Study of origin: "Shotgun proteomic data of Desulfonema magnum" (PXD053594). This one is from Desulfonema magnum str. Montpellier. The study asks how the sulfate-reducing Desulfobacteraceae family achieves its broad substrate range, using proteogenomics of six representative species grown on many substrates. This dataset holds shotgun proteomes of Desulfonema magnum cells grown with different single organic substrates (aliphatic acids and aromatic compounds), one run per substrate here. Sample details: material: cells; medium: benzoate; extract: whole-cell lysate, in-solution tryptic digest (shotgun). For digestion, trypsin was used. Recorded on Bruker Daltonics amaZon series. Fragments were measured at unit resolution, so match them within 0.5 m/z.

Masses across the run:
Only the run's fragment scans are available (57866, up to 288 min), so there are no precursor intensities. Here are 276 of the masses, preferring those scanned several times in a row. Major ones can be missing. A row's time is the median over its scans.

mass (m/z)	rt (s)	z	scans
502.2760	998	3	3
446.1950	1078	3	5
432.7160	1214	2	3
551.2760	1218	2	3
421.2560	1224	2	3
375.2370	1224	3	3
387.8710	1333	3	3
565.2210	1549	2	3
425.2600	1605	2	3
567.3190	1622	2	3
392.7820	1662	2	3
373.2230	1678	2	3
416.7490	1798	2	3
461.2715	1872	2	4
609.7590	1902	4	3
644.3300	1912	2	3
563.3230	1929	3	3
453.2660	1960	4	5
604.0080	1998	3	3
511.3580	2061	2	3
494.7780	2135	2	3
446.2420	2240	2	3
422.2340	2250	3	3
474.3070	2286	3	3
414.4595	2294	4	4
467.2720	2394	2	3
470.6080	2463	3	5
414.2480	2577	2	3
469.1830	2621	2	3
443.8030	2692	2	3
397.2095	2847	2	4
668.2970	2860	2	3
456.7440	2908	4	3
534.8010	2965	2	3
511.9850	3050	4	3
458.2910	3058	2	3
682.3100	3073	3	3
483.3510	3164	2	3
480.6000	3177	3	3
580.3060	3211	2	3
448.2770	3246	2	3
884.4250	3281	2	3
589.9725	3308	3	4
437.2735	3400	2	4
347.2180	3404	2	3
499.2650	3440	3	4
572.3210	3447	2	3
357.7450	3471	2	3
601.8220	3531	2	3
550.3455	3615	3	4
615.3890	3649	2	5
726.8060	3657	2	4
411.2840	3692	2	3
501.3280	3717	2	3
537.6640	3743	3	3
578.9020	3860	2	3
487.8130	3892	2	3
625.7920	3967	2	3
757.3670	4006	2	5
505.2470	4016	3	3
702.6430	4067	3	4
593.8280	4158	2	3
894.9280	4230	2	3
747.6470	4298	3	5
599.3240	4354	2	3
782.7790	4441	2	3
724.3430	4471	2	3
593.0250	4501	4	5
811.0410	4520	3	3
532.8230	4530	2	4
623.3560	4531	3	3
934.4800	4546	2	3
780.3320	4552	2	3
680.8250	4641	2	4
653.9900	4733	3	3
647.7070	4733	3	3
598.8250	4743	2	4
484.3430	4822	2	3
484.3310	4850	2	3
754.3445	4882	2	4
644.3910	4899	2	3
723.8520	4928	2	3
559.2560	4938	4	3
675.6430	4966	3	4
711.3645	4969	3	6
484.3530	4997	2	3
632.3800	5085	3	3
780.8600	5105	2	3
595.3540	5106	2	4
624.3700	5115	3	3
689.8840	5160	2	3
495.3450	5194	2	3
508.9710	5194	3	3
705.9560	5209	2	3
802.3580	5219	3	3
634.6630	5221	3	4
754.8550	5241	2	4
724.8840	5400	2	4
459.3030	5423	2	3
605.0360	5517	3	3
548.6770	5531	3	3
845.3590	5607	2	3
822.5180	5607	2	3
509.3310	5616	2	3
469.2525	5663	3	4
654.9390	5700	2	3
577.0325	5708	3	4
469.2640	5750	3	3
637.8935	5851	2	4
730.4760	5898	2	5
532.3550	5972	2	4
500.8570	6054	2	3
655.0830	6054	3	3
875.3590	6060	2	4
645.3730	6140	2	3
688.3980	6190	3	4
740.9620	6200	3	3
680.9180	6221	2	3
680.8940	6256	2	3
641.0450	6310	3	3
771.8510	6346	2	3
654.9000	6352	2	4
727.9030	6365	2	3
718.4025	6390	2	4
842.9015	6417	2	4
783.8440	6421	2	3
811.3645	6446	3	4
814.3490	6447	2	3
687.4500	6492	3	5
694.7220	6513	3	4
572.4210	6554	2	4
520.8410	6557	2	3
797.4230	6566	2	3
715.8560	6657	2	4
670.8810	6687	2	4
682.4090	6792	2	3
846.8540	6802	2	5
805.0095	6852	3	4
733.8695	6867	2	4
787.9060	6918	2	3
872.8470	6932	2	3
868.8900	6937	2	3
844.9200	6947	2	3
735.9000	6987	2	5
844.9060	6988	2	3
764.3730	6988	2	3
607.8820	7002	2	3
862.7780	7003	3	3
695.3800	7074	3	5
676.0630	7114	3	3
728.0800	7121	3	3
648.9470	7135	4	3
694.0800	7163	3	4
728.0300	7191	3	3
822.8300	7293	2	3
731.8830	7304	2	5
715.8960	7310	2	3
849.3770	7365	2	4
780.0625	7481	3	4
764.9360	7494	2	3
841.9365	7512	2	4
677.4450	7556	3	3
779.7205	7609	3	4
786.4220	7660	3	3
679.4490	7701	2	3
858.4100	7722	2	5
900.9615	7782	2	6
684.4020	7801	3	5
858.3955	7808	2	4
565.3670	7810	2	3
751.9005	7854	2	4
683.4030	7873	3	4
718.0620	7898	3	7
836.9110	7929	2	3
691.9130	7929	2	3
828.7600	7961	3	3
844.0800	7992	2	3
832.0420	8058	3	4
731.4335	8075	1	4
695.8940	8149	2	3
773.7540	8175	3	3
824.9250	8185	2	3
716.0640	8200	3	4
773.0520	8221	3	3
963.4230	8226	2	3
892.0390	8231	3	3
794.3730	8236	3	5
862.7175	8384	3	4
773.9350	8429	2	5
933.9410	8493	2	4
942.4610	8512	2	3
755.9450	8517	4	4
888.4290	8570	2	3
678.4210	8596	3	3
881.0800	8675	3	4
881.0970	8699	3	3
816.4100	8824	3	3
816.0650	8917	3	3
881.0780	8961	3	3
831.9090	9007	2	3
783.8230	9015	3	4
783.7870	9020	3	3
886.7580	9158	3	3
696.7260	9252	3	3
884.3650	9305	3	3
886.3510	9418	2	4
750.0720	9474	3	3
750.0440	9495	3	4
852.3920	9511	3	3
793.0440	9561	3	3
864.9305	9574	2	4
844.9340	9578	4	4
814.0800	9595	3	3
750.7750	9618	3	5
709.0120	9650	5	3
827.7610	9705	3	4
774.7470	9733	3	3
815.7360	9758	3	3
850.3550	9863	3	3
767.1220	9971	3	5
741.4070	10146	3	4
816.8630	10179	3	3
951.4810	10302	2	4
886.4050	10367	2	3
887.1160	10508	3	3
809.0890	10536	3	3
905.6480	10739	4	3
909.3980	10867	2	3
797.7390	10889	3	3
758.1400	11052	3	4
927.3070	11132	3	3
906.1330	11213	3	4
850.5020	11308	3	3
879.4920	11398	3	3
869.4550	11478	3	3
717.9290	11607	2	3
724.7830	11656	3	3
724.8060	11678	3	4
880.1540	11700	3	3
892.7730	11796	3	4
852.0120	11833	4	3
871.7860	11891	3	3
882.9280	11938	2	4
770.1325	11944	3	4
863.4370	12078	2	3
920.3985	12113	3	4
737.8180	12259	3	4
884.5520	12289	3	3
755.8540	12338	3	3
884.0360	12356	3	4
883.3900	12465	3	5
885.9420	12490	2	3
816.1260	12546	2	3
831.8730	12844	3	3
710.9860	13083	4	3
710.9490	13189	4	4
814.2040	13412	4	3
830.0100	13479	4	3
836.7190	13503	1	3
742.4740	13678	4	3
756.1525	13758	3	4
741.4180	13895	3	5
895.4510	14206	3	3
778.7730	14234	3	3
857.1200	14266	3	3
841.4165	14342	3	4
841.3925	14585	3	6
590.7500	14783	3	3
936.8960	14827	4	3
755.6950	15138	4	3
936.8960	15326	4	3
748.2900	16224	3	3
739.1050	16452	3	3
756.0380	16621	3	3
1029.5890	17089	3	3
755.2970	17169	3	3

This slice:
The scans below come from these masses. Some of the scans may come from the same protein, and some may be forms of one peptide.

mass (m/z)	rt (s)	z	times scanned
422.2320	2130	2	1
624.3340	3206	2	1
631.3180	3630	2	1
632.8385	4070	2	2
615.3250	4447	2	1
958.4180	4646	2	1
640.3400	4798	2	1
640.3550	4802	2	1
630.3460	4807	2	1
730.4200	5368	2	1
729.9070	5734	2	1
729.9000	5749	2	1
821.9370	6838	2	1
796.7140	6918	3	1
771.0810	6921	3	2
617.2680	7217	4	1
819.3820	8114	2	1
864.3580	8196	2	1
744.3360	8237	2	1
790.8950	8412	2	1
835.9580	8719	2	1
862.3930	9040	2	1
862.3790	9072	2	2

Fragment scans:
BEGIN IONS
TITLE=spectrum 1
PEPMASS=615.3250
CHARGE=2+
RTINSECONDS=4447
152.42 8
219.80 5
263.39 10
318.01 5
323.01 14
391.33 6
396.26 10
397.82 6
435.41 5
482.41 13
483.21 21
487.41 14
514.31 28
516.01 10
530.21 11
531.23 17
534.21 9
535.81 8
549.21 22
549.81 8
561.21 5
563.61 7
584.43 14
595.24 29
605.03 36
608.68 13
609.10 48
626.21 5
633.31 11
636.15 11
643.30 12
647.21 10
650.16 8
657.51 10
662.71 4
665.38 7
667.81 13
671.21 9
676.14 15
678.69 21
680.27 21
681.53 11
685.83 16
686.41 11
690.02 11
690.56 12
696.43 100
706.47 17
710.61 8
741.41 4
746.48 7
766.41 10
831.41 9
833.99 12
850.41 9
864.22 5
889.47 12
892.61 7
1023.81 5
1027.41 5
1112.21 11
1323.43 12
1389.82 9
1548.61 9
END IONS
Best hit: no confident match

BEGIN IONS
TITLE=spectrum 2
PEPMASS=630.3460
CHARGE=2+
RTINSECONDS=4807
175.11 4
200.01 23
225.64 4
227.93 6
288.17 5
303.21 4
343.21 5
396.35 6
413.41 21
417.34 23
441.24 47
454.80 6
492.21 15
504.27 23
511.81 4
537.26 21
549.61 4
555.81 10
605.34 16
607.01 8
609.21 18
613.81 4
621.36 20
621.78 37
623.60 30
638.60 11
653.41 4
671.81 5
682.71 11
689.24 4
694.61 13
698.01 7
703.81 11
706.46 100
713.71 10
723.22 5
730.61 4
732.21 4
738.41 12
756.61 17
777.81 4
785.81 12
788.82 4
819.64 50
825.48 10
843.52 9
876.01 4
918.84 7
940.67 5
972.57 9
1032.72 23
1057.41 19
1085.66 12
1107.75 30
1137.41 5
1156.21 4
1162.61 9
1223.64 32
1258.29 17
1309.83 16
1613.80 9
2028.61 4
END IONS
Best hit: NINVITTSEIR (confidence 99%)
Source protein: 4Fe-4S dicluster domain-containing protein (dnm_036620, A0A975GP77)
Ions assigned: 175.11: y1, 288.17: y2, 417.34: y3, 504.27: y4, 605.34: y5, 303.21: y5²⁺, 706.46: y6, 819.64: y7, 918.84: y8, 1032.72: y9, 441.24: b4, 756.61: b7, 843.52: b8, 972.57: b9, 1085.66: b10, 689.24: y6-NH3, 537.26: b5-NH3, 638.60: b6-NH3, 738.41: b7-H2O, 825.48: b8-H2O, 200.01: a2, 413.41: a4, 621.78: precursor-H2O²⁺

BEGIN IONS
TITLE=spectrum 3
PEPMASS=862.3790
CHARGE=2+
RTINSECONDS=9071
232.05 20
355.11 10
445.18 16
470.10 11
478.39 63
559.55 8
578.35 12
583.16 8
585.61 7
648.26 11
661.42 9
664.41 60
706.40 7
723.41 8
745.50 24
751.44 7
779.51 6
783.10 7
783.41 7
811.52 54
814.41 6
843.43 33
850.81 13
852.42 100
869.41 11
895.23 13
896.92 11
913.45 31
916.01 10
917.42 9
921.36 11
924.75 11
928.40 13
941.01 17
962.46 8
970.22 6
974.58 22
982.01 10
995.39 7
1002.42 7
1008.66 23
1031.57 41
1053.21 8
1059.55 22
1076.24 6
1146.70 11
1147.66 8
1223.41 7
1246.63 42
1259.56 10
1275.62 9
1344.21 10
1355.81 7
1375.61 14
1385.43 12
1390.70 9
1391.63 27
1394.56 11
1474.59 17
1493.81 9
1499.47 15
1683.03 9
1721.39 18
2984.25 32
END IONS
Best hit: AYVDEDGYFWFVGR (confidence 99%)
Source protein: AMP-binding enzyme (dnm_063620, A0A975BRD5)
Ions assigned: 232.05: y2, 478.39: y4, 664.41: y5, 811.52: y6, 974.58: y7, 1031.57: y8, 1146.70: y9, 1275.62: y10, 1390.70: y11, 745.50: y12²⁺, 578.35: b5, 913.45: b8, 1246.63: b10, 1375.61: b11-H2O, 1474.59: b12-H2O, 1147.66: y9 13C

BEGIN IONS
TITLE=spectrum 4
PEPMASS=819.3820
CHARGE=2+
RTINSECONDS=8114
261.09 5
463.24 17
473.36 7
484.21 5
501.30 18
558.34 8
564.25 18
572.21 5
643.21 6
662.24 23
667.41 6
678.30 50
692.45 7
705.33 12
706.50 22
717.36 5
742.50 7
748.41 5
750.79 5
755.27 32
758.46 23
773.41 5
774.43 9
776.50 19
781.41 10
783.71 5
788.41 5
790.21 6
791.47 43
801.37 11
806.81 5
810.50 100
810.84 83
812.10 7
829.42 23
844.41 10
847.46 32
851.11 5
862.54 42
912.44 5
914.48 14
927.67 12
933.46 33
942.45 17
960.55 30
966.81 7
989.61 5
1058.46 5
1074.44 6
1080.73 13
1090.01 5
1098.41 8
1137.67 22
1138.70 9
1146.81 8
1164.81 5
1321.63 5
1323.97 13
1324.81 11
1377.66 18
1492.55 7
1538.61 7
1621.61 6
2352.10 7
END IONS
Best hit: AGWWGFAALNTSDNK (confidence 99%)
Source protein: DUF4198 (dnm_028700, A0A975GMF4)
Ions assigned: 261.09: y2, 463.24: y4, 564.25: y5, 678.30: y6, 791.47: y7, 862.54: y8, 933.46: y9, 1080.73: y10, 1137.67: y11, 662.24: y12²⁺, 755.27: y13²⁺, 501.30: b4, 558.34: b5, 705.33: b6, 776.50: b7, 847.46: b8, 960.55: b9, 1074.44: b10, 1377.66: b13, 773.41: y7-H2O, 774.43: y7-NH3, 844.41: y8-H2O, 484.21: b4-NH3, 758.46: b7-H2O, 829.42: b8-H2O, 942.45: b9-H2O, 473.36: a4, 748.41: a7, 810.50: precursor-H2O²⁺, 1138.70: y11 13C

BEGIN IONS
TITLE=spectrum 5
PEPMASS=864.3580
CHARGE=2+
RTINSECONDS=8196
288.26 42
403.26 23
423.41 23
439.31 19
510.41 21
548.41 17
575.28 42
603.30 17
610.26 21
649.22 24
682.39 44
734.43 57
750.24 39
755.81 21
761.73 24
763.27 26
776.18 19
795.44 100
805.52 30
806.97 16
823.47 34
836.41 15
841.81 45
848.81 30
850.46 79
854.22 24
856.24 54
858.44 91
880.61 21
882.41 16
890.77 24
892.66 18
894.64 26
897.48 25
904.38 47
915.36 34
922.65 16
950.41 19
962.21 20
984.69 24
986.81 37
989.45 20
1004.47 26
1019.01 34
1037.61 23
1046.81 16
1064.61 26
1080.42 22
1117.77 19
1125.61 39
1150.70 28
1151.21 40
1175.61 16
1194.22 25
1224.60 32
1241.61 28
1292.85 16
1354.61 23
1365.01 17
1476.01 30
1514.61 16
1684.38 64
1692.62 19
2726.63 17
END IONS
Best hit: MGADLDC[Carbamidomethyl]AVFNMDIR (confidence 99%)
Source protein: 4Fe-4S dicluster domain-containing protein (dnm_036620, A0A975GP77)
Ions assigned: 288.26: y2, 403.26: y3, 795.44: y6, 894.64: y7, 1125.61: y9, 603.30: b6, 763.27: b7, 1080.42: b10, 915.36: b9-H2O, 575.28: a6, 856.24: precursor-NH3²⁺

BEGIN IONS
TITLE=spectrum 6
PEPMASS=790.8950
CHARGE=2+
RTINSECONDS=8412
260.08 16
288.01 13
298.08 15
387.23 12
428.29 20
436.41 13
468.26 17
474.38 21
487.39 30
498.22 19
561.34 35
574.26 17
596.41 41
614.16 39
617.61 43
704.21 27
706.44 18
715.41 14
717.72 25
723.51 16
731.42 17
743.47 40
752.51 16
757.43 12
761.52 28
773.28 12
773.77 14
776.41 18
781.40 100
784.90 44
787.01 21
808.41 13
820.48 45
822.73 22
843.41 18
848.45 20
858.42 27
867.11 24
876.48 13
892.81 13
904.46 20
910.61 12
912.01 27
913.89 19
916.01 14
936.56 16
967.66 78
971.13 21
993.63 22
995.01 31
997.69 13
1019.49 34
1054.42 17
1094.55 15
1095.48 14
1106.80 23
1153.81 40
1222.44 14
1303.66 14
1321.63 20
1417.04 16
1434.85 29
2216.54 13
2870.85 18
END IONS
Best hit: NEALSVFDMSQVIK (confidence 99%)
Source protein: Tellurite resistance protein, TerB-like (dnm_044350, A0A975BNX9)
Ions assigned: 487.39: y4, 820.48: y7, 967.66: y8, 1153.81: y10, 428.29: b4, 761.52: b7, 876.48: b8, 1094.55: b10, 1321.63: b12, 1434.85: b13, 298.08: b3-NH3, 498.22: b5-NH3, 596.41: b6-H2O, 743.47: b7-H2O, 1303.66: b12-H2O, 781.40: precursor-H2O²⁺

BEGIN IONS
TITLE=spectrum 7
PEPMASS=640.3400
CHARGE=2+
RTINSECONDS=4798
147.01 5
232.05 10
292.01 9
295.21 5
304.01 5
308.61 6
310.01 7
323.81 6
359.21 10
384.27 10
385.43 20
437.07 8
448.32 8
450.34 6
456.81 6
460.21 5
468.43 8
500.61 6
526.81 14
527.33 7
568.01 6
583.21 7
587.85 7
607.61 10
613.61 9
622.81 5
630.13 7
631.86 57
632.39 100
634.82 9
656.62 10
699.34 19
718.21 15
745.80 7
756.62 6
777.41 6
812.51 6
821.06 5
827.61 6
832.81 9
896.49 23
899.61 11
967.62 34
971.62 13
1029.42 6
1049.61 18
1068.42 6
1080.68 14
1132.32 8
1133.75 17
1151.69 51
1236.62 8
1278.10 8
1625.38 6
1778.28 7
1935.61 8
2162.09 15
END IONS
Best hit: KAIAEWLGTYK (confidence 99%)
Source protein: Uncharacterized protein (dnm_047640, A0A975BNC4)
Ions assigned: 147.01: y1, 310.01: y2, 468.43: y4, 896.49: y7, 967.62: y8, 1080.68: y9, 1151.69: y10, 384.27: b4, 699.34: b6, 812.51: b7, 1133.75: b10, 450.34: y4-H2O, 295.21: b3-H2O

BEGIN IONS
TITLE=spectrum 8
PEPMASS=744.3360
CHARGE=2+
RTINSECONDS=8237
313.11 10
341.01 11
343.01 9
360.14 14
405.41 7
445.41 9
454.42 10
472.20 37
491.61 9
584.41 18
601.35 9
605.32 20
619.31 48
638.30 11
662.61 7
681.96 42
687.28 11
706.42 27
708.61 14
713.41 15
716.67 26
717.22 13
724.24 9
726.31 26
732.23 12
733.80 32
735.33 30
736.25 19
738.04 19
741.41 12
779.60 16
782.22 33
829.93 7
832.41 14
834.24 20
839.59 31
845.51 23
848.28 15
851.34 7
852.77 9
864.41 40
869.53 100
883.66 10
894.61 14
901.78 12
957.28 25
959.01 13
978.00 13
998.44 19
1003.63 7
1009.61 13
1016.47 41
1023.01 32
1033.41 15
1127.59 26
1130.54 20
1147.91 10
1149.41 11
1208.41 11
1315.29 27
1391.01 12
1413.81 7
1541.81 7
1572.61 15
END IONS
Best hit: DGWLFYTDEVDK (confidence 99%)
Source protein: AMP-binding enzyme (dnm_063620, A0A975BRD5)
Ions assigned: 605.32: y5, 706.42: y6, 869.53: y7, 1016.47: y8, 472.20: b4, 619.31: b5, 782.22: b6, 998.44: b8, 1127.59: b9, 851.34: y7-H2O, 341.01: b3-H2O, 454.42: b4-H2O, 601.35: b5-H2O, 1208.41: b10-H2O, 735.33: precursor-H2O²⁺

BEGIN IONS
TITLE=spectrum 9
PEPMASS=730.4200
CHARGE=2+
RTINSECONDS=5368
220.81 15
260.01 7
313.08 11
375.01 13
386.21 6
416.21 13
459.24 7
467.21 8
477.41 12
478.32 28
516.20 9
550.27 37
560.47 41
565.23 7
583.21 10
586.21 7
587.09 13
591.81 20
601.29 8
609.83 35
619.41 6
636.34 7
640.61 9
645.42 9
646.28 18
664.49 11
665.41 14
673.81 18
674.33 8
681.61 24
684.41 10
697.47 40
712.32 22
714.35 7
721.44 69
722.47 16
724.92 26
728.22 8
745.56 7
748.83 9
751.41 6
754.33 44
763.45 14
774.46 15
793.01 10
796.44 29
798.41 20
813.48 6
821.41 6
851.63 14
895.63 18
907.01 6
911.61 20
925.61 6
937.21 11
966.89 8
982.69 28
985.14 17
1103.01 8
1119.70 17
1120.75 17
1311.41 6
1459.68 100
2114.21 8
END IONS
Best hit: IGAVHSVVFGGFAAK (confidence 99%)
Source protein: Propionate-CoA ligase (prpE2, A0A975BU89)
Ions assigned: 550.27: y6, 697.47: y7, 796.44: y8, 895.63: y9, 982.69: y10, 1119.70: y11, 560.47: y11²⁺, 609.83: y12²⁺, 645.42: y13²⁺, 673.81: y14²⁺, 478.32: b5, 565.23: b6, 664.49: b7, 763.45: b8, 646.28: b7-H2O, 745.56: b8-H2O, 721.44: precursor-H2O²⁺

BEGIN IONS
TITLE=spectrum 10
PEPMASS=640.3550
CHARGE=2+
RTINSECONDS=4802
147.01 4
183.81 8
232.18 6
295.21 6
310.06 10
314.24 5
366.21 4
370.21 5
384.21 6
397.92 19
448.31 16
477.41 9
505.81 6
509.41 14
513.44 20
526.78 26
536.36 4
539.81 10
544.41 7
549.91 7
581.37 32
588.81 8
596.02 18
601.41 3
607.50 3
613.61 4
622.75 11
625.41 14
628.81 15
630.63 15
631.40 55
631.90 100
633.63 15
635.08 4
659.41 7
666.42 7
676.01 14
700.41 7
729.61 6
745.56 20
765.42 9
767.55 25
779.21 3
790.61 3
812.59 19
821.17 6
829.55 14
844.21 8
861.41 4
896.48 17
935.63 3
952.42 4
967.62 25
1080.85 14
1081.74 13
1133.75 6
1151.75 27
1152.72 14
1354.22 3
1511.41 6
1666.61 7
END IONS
The same precursor as scan 7 and at about the same time. Recurring here: scan 7's b7, y7, y8, y9 and y10.
Best hit: KAIAEWLGTYK (confidence 99%)
Source protein: Uncharacterized protein (dnm_047640, A0A975BNC4)
Ions assigned: 581.37: y5, 767.55: y6, 896.48: y7, 967.62: y8, 1080.85: y9, 1151.75: y10, 513.44: b5, 812.59: b7, 295.21: b3-H2O, 631.40: precursor-H2O²⁺, 1152.72: y10 13C

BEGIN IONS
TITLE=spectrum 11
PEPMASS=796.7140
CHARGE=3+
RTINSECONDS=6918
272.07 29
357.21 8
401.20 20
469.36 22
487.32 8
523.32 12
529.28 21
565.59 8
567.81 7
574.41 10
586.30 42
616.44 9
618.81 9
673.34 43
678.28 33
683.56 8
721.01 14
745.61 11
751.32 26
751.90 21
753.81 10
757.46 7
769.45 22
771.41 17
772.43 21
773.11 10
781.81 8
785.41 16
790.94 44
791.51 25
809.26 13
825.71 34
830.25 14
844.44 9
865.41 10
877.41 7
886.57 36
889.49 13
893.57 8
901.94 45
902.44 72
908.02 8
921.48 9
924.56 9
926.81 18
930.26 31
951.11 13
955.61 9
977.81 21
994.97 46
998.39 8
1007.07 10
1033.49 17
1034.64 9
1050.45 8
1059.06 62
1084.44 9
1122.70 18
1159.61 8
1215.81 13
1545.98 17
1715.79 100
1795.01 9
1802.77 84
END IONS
Best hit: GDDLEKVEFPEEIDVSGQEPR (confidence 99%)
Source protein: 4Fe-4S dicluster domain-containing protein (dnm_036620, A0A975GP77)
Ions assigned: 272.07: y2, 529.28: y4, 586.30: y5, 673.34: y6, 772.43: y7, 678.28: y12²⁺, 757.46: b7, 886.57: b8, 1033.49: b9, 751.32: b13²⁺, 809.26: b14²⁺, 1715.79: b15, 1802.77: b16, 901.94: b16²⁺, 1059.06: b19²⁺, 401.20: y3 or b4, 930.26: y16²⁺ or b17²⁺, 790.94: precursor-H2O³⁺, 1034.64: b9 13C

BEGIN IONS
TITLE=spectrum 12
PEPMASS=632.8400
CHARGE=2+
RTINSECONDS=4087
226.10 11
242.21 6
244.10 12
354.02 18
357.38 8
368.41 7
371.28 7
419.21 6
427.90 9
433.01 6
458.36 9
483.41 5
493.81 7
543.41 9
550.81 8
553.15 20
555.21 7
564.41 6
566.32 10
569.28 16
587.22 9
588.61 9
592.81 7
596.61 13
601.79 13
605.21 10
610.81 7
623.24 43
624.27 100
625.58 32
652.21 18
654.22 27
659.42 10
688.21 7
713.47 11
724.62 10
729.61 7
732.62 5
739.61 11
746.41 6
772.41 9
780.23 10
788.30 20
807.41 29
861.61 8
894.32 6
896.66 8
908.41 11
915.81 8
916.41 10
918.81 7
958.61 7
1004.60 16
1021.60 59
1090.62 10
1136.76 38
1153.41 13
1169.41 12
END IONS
Best hit: KIEFC[Carbamidomethyl]ETLPK (confidence 99%)
Source protein: AMP-binding enzyme (dnm_063620, A0A975BRD5)
Ions assigned: 244.10: y2, 357.38: y3, 458.36: y4, 587.22: y5, 894.32: y7, 1136.76: y9, 242.21: b2, 371.28: b3, 807.41: b6, 908.41: b7, 1021.60: b8, 226.10: y2-H2O, 1004.60: b8-NH3, 1090.62: a9, 569.28: y5-H2O or y9²⁺, 624.27: precursor-H2O²⁺

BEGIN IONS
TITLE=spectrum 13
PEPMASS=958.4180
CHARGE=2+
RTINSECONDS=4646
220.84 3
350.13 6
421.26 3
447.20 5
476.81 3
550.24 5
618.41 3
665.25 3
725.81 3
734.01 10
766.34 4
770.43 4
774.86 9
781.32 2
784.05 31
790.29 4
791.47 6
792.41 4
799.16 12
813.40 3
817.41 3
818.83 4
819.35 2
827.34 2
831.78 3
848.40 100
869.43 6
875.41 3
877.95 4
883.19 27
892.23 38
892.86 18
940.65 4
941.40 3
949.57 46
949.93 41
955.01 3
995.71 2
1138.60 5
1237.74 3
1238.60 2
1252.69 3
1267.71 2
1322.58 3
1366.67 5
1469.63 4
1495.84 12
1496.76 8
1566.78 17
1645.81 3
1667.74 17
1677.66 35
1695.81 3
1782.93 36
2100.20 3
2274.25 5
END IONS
Best hit: VEAFFANSENKEEAESD (confidence 99%)
Source protein: Uncharacterized protein (dnm_047640, A0A975BNC4)
Ions assigned: 350.13: y3, 421.26: y4, 550.24: y5, 1322.58: y12, 1469.63: y13, 447.20: b4, 665.25: b6, 1237.74: b11, 1366.67: b12, 1495.84: b13, 1566.78: b14, 784.05: b14²⁺, 1695.81: b15, 1782.93: b16, 892.23: b16²⁺, 790.29: y7-NH3, 774.86: b14-H2O²⁺, 1677.66: b15-H2O, 883.19: b16-H2O²⁺, 1667.74: a15, 848.40: b8-H2O or b15²⁺, 949.57: precursor-H2O²⁺, 1238.60: b11 13C, 1496.76: b13 13C

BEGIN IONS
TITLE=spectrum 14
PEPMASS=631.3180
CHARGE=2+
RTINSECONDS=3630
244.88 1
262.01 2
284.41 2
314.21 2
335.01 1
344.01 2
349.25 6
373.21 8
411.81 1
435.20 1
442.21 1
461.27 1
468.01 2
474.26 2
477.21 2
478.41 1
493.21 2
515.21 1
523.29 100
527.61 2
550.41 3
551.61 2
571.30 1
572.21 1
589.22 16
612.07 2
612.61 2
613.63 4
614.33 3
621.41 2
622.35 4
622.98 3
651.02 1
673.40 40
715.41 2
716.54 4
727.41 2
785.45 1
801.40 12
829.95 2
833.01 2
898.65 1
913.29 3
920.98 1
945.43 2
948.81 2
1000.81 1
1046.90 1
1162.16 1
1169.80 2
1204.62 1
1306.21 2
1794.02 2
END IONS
Best hit: TDPFQPVQSSR (confidence 99%)
Source protein: 4Fe-4S dicluster domain-containing protein (dnm_036620, A0A975GP77)
Ions assigned: 262.01: y2, 349.25: y3, 477.21: y4, 673.40: y6, 801.40: y7, 523.29: y9²⁺, 589.22: b5, 913.29: b8, 622.35: precursor-H2O²⁺

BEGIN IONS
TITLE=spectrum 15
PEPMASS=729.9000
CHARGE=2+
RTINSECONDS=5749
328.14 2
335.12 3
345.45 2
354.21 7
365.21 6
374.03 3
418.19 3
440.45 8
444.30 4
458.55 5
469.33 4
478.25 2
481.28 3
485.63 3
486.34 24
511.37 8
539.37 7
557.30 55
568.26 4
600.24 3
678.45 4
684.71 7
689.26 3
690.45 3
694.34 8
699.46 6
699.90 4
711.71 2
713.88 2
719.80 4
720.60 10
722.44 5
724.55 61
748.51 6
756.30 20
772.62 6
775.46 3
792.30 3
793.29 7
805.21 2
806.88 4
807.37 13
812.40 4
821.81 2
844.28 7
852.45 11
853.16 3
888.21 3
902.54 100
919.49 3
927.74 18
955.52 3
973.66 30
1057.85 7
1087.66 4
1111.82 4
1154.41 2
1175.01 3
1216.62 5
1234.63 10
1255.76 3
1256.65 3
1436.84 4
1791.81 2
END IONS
Best hit: MGALLAPGTTQLTGK (confidence 99%)
Source protein: AMP-binding enzyme (dnm_063620, A0A975BRD5)
Ions assigned: 418.19: y4, 748.51: y7, 902.54: y9, 973.66: y10, 486.34: b5, 557.30: b6, 812.40: b9, 1255.76: b13, 955.52: y10-H2O, 469.33: b5-NH3, 539.37: b6-H2O, 720.60: precursor-H2O²⁺

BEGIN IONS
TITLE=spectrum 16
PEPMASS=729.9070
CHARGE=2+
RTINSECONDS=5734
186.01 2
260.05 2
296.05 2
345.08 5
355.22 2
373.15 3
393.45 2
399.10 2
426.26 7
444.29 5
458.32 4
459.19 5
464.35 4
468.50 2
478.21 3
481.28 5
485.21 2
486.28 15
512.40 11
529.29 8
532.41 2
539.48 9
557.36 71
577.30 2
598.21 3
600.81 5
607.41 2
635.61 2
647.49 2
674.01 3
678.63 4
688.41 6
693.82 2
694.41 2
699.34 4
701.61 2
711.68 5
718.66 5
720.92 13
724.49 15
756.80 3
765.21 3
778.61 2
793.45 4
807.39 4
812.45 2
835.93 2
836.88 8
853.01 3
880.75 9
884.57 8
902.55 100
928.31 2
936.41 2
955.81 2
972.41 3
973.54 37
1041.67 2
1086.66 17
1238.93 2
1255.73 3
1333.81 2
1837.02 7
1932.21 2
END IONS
The same precursor as scan 15 and at about the same time. The peaks in common include scan 15's b5, b6, b9, b13, y9 and y10.
Best hit: MGALLAPGTTQLTGK (confidence 99%)
Source protein: AMP-binding enzyme (dnm_063620, A0A975BRD5)
Ions assigned: 647.49: y6, 902.55: y9, 973.54: y10, 1086.66: y11, 260.05: b3, 373.15: b4, 486.28: b5, 557.36: b6, 812.45: b9, 1041.67: b11, 1255.73: b13, 884.57: y9-H2O, 355.22: b4-H2O, 539.48: b6-H2O, 458.32: a5, 529.29: a6 or y5-NH3, 720.92: precursor-H2O²⁺

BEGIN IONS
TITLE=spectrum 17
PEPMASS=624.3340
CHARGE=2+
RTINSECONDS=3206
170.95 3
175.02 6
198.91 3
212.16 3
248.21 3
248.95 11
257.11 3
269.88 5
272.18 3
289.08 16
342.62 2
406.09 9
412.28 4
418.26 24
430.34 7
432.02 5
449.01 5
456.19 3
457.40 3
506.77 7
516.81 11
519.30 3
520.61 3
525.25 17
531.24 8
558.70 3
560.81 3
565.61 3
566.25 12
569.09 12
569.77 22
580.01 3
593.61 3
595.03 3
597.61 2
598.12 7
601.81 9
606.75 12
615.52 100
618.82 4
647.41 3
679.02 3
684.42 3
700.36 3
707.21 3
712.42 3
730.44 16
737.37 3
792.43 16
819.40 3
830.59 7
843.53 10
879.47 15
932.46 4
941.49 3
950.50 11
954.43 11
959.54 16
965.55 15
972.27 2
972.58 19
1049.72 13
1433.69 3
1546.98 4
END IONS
Best hit: VVVASC[Carbamidomethyl]TLENR (confidence 99%)
Source protein: 4Fe-4S dicluster domain-containing protein (dnm_036620, A0A975GP77)
Ions assigned: 289.08: y2, 418.26: y3, 531.24: y4, 792.43: y6, 879.47: y7, 950.50: y8, 1049.72: y9, 525.25: y9²⁺, 456.19: b5, 830.59: b8, 959.54: b9, 272.18: y2-NH3, 932.46: y8-H2O, 700.36: b7-NH3, 941.49: b9-H2O, 615.52: precursor-H2O²⁺

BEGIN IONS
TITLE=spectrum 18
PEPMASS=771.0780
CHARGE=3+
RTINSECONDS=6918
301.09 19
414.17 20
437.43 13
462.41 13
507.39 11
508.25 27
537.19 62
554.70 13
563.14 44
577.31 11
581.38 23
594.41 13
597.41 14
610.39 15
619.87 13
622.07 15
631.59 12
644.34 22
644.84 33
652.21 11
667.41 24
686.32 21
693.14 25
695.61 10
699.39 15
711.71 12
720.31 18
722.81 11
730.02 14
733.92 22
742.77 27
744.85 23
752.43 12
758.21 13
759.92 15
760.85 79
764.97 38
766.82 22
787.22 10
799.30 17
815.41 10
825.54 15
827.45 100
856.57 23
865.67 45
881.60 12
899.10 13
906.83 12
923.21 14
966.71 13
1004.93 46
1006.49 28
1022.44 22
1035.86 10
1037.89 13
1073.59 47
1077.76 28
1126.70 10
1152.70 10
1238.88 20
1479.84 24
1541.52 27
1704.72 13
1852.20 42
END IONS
Best hit: LRPVDMLNEGIFVC[Carbamidomethyl]GTAHGPK (confidence 99%)
Source protein: 4Fe-4S dicluster domain-containing protein (dnm_036620, A0A975GP77)
Ions assigned: 301.09: y3, 610.39: y6, 667.41: y7, 827.45: y8, 414.17: y8²⁺, 1073.59: y10, 537.19: y10²⁺, 865.67: y16²⁺, 581.38: b5, 825.54: b7, 563.14: b10²⁺, 1238.88: b11, 619.87: b11²⁺, 742.77: b13²⁺, 1006.49: b18²⁺, 764.97: precursor-H2O³⁺

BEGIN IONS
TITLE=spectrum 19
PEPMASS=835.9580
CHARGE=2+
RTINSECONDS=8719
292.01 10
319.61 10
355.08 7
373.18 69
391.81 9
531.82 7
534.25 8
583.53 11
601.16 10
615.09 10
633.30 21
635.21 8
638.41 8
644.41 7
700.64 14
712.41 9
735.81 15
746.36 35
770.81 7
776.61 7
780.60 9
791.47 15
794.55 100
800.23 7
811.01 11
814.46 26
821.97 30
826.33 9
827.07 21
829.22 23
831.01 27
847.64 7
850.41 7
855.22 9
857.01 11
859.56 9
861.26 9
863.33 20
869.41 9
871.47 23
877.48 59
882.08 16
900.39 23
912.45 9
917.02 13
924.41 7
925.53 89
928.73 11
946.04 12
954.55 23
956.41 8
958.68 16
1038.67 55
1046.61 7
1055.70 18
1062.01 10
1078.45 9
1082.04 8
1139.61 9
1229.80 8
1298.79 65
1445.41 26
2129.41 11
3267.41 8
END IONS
Best hit: ISAFDVIMPNPIPEK (confidence 99%)
Source protein: Phosphoribosylaminoimidazole-succinocarboxamide synthase (purC, A0A975BQQ7)
Ions assigned: 373.18: y3, 583.53: y5, 794.55: y7, 925.53: y8, 1038.67: y9, 700.64: y12²⁺, 735.81: y13²⁺, 534.25: b5, 633.30: b6, 746.36: b7, 877.48: b8, 1298.79: b12, 355.08: y3-H2O, 776.61: y7-H2O, 859.56: b8-H2O, 956.41: b9-H2O, 827.07: precursor-H2O²⁺

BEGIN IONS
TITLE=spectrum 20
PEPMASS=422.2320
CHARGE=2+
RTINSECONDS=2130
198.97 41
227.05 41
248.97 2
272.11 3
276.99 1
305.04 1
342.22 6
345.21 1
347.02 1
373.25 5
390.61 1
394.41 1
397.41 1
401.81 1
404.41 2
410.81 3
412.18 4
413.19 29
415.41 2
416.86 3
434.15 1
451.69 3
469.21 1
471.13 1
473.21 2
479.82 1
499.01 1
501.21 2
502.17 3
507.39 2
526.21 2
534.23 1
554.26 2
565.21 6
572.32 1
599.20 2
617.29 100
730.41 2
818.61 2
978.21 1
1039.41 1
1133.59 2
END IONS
Best hit: LIDETPR (confidence 99%)
Source protein: Methylmalonyl-CoA epimerase (mce, A0A975BNC6)
Ions assigned: 272.11: y2, 373.25: y3, 502.17: y4, 617.29: y5, 227.05: b2, 342.22: b3, 572.32: b5, 413.19: precursor-H2O²⁺

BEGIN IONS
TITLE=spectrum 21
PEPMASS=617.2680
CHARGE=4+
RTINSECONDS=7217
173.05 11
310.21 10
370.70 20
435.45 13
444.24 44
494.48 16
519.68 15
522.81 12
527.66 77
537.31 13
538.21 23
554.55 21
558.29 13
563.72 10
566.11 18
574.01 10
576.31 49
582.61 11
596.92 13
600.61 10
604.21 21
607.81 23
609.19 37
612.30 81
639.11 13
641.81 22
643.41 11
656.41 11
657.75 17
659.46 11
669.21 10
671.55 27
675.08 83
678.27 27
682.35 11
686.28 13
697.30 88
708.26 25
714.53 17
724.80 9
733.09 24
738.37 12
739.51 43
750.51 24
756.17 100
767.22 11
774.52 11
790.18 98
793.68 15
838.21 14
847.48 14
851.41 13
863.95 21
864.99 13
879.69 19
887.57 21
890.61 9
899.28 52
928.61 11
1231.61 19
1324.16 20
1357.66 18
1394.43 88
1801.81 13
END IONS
Best hit: SIKDPQAFWGEVAEDC[Carbamidomethyl]HWYK (confidence 99%)
Source protein: Propionate-CoA ligase (prpE2, A0A975BU89)
Ions assigned: 310.21: y2, 604.21: y9²⁺, 697.30: y11²⁺, 790.18: y12²⁺, 527.66: y12³⁺, 863.95: y13²⁺, 576.31: y13³⁺, 899.28: y14²⁺, 675.08: y16³⁺, 756.17: y18³⁺, 444.24: b4, 370.70: b7²⁺, 887.57: b8, 537.31: b9²⁺, 566.11: b10²⁺, 657.75: b17³⁺, 173.05: a2, 669.21: b6 or y10²⁺

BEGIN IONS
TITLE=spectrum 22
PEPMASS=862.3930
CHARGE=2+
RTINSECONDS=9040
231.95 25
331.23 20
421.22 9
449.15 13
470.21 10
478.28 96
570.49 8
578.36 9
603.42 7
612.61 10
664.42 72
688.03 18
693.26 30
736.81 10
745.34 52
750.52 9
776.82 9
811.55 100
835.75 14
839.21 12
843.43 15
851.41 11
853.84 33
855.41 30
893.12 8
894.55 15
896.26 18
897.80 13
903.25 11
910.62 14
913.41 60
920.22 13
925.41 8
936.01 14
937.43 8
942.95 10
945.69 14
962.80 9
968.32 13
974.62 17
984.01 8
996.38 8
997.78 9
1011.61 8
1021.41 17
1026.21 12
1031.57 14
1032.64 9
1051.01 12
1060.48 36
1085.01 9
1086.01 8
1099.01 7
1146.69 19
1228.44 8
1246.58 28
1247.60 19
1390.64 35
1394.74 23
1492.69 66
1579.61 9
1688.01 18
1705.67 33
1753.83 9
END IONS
The same precursor as scan 3. The peaks in common include scan 3's y4, y5, y6, y7, y8, y9, y11 and y12²⁺.
Best hit: AYVDEDGYFWFVGR (confidence 99%)
Source protein: AMP-binding enzyme (dnm_063620, A0A975BRD5)
Ions assigned: 331.23: y3, 478.28: y4, 664.42: y5, 811.55: y6, 974.62: y7, 1031.57: y8, 1146.69: y9, 1390.64: y11, 745.34: y12²⁺, 449.15: b4, 578.36: b5, 693.26: b6, 913.41: b8, 1060.48: b9, 1246.58: b10, 1492.69: b12, 1228.44: b10-H2O, 421.22: a4, 853.84: precursor-H2O²⁺, 1032.64: y8 13C, 1247.60: b10 13C

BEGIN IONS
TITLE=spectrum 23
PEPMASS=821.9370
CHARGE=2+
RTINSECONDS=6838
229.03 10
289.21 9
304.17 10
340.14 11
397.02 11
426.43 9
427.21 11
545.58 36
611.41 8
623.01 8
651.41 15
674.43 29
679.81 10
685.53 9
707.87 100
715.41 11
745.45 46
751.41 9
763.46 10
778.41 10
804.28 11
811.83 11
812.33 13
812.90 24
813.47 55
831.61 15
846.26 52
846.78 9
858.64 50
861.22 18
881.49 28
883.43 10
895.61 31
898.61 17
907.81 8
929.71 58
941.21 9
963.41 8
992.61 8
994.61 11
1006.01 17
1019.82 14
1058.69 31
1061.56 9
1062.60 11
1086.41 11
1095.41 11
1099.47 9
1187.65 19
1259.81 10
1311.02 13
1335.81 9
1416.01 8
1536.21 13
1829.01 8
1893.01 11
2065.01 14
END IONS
Best hit: VENIEEALAELKER (confidence 99%)
Source protein: Methylmalonyl-CoA epimerase (mce, A0A975BNC6)
Ions assigned: 304.17: y2, 545.58: y4, 674.43: y5, 745.45: y6, 858.64: y7, 929.71: y8, 1058.69: y9, 1187.65: y10, 707.87: y12²⁺, 229.03: b2, 898.61: b8, 881.49: b8-NH3, 812.90: precursor-H2O²⁺

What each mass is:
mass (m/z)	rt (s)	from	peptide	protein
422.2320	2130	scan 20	LIDETPR	mce
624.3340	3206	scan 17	VVVASC[Carbamidomethyl]TLENR	4Fe-4S dicluster domain-containing protein (A0A975GP77)
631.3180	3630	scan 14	TDPFQPVQSSR	4Fe-4S dicluster domain-containing protein (A0A975GP77)
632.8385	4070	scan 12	KIEFC[Carbamidomethyl]ETLPK	AMP-binding enzyme (A0A975BRD5)
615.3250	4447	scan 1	not assigned	-
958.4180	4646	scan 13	VEAFFANSENKEEAESD	Uncharacterized protein (A0A975BNC4)
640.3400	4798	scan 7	KAIAEWLGTYK	Uncharacterized protein (A0A975BNC4)
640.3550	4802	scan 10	KAIAEWLGTYK	Uncharacterized protein (A0A975BNC4)
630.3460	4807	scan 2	NINVITTSEIR	4Fe-4S dicluster domain-containing protein (A0A975GP77)
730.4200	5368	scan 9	IGAVHSVVFGGFAAK	prpE2
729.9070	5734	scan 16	MGALLAPGTTQLTGK	AMP-binding enzyme (A0A975BRD5)
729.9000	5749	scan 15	MGALLAPGTTQLTGK	AMP-binding enzyme (A0A975BRD5)
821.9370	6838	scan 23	VENIEEALAELKER	mce
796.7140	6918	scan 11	GDDLEKVEFPEEIDVSGQEPR	4Fe-4S dicluster domain-containing protein (A0A975GP77)
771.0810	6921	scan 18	LRPVDMLNEGIFVC[Carbamidomethyl]GTAHGPK	4Fe-4S dicluster domain-containing protein (A0A975GP77)
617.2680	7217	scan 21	SIKDPQAFWGEVAEDC[Carbamidomethyl]HWYK	prpE2
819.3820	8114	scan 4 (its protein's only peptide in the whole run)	AGWWGFAALNTSDNK	DUF4198 (A0A975GMF4) (rests on one peptide)
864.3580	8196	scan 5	MGADLDC[Carbamidomethyl]AVFNMDIR	4Fe-4S dicluster domain-containing protein (A0A975GP77)
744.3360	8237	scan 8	DGWLFYTDEVDK	AMP-binding enzyme (A0A975BRD5)
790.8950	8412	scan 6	NEALSVFDMSQVIK	Tellurite resistance protein, TerB-like (A0A975BNX9)
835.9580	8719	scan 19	ISAFDVIMPNPIPEK	purC
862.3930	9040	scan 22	AYVDEDGYFWFVGR	AMP-binding enzyme (A0A975BRD5)
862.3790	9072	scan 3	AYVDEDGYFWFVGR	AMP-binding enzyme (A0A975BRD5)

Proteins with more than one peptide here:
- Scans 2, 5, 11, 14, 17 and 18: 6 peptides of 4Fe-4S dicluster domain-containing protein (dnm_036620, A0A975GP77). These scans cover residues 97-107, 231-245, 333-343, 381-401, 462-472 and 828-848 of its 953 residues.
- Scans 3, 8, 12, 15, 16 and 22: 4 peptides of AMP-binding enzyme (dnm_063620, A0A975BRD5). These scans cover residues 103-117, 162-173, 421-434 and 514-523 of its 542 residues.
- Scans 7, 10 and 13: 2 peptides of Uncharacterized protein (dnm_047640, A0A975BNC4). These scans cover residues 52-62 and 79-95 of its 95 residues.
- Scans 9 and 21: 2 peptides of Propionate-CoA ligase (prpE2, A0A975BU89). These scans cover residues 12-31 and 134-148 of its 635 residues.
- Scans 20 and 23: 2 peptides of Methylmalonyl-CoA epimerase (mce, A0A975BNC6). These scans cover residues 84-97 and 101-107 of its 133 residues.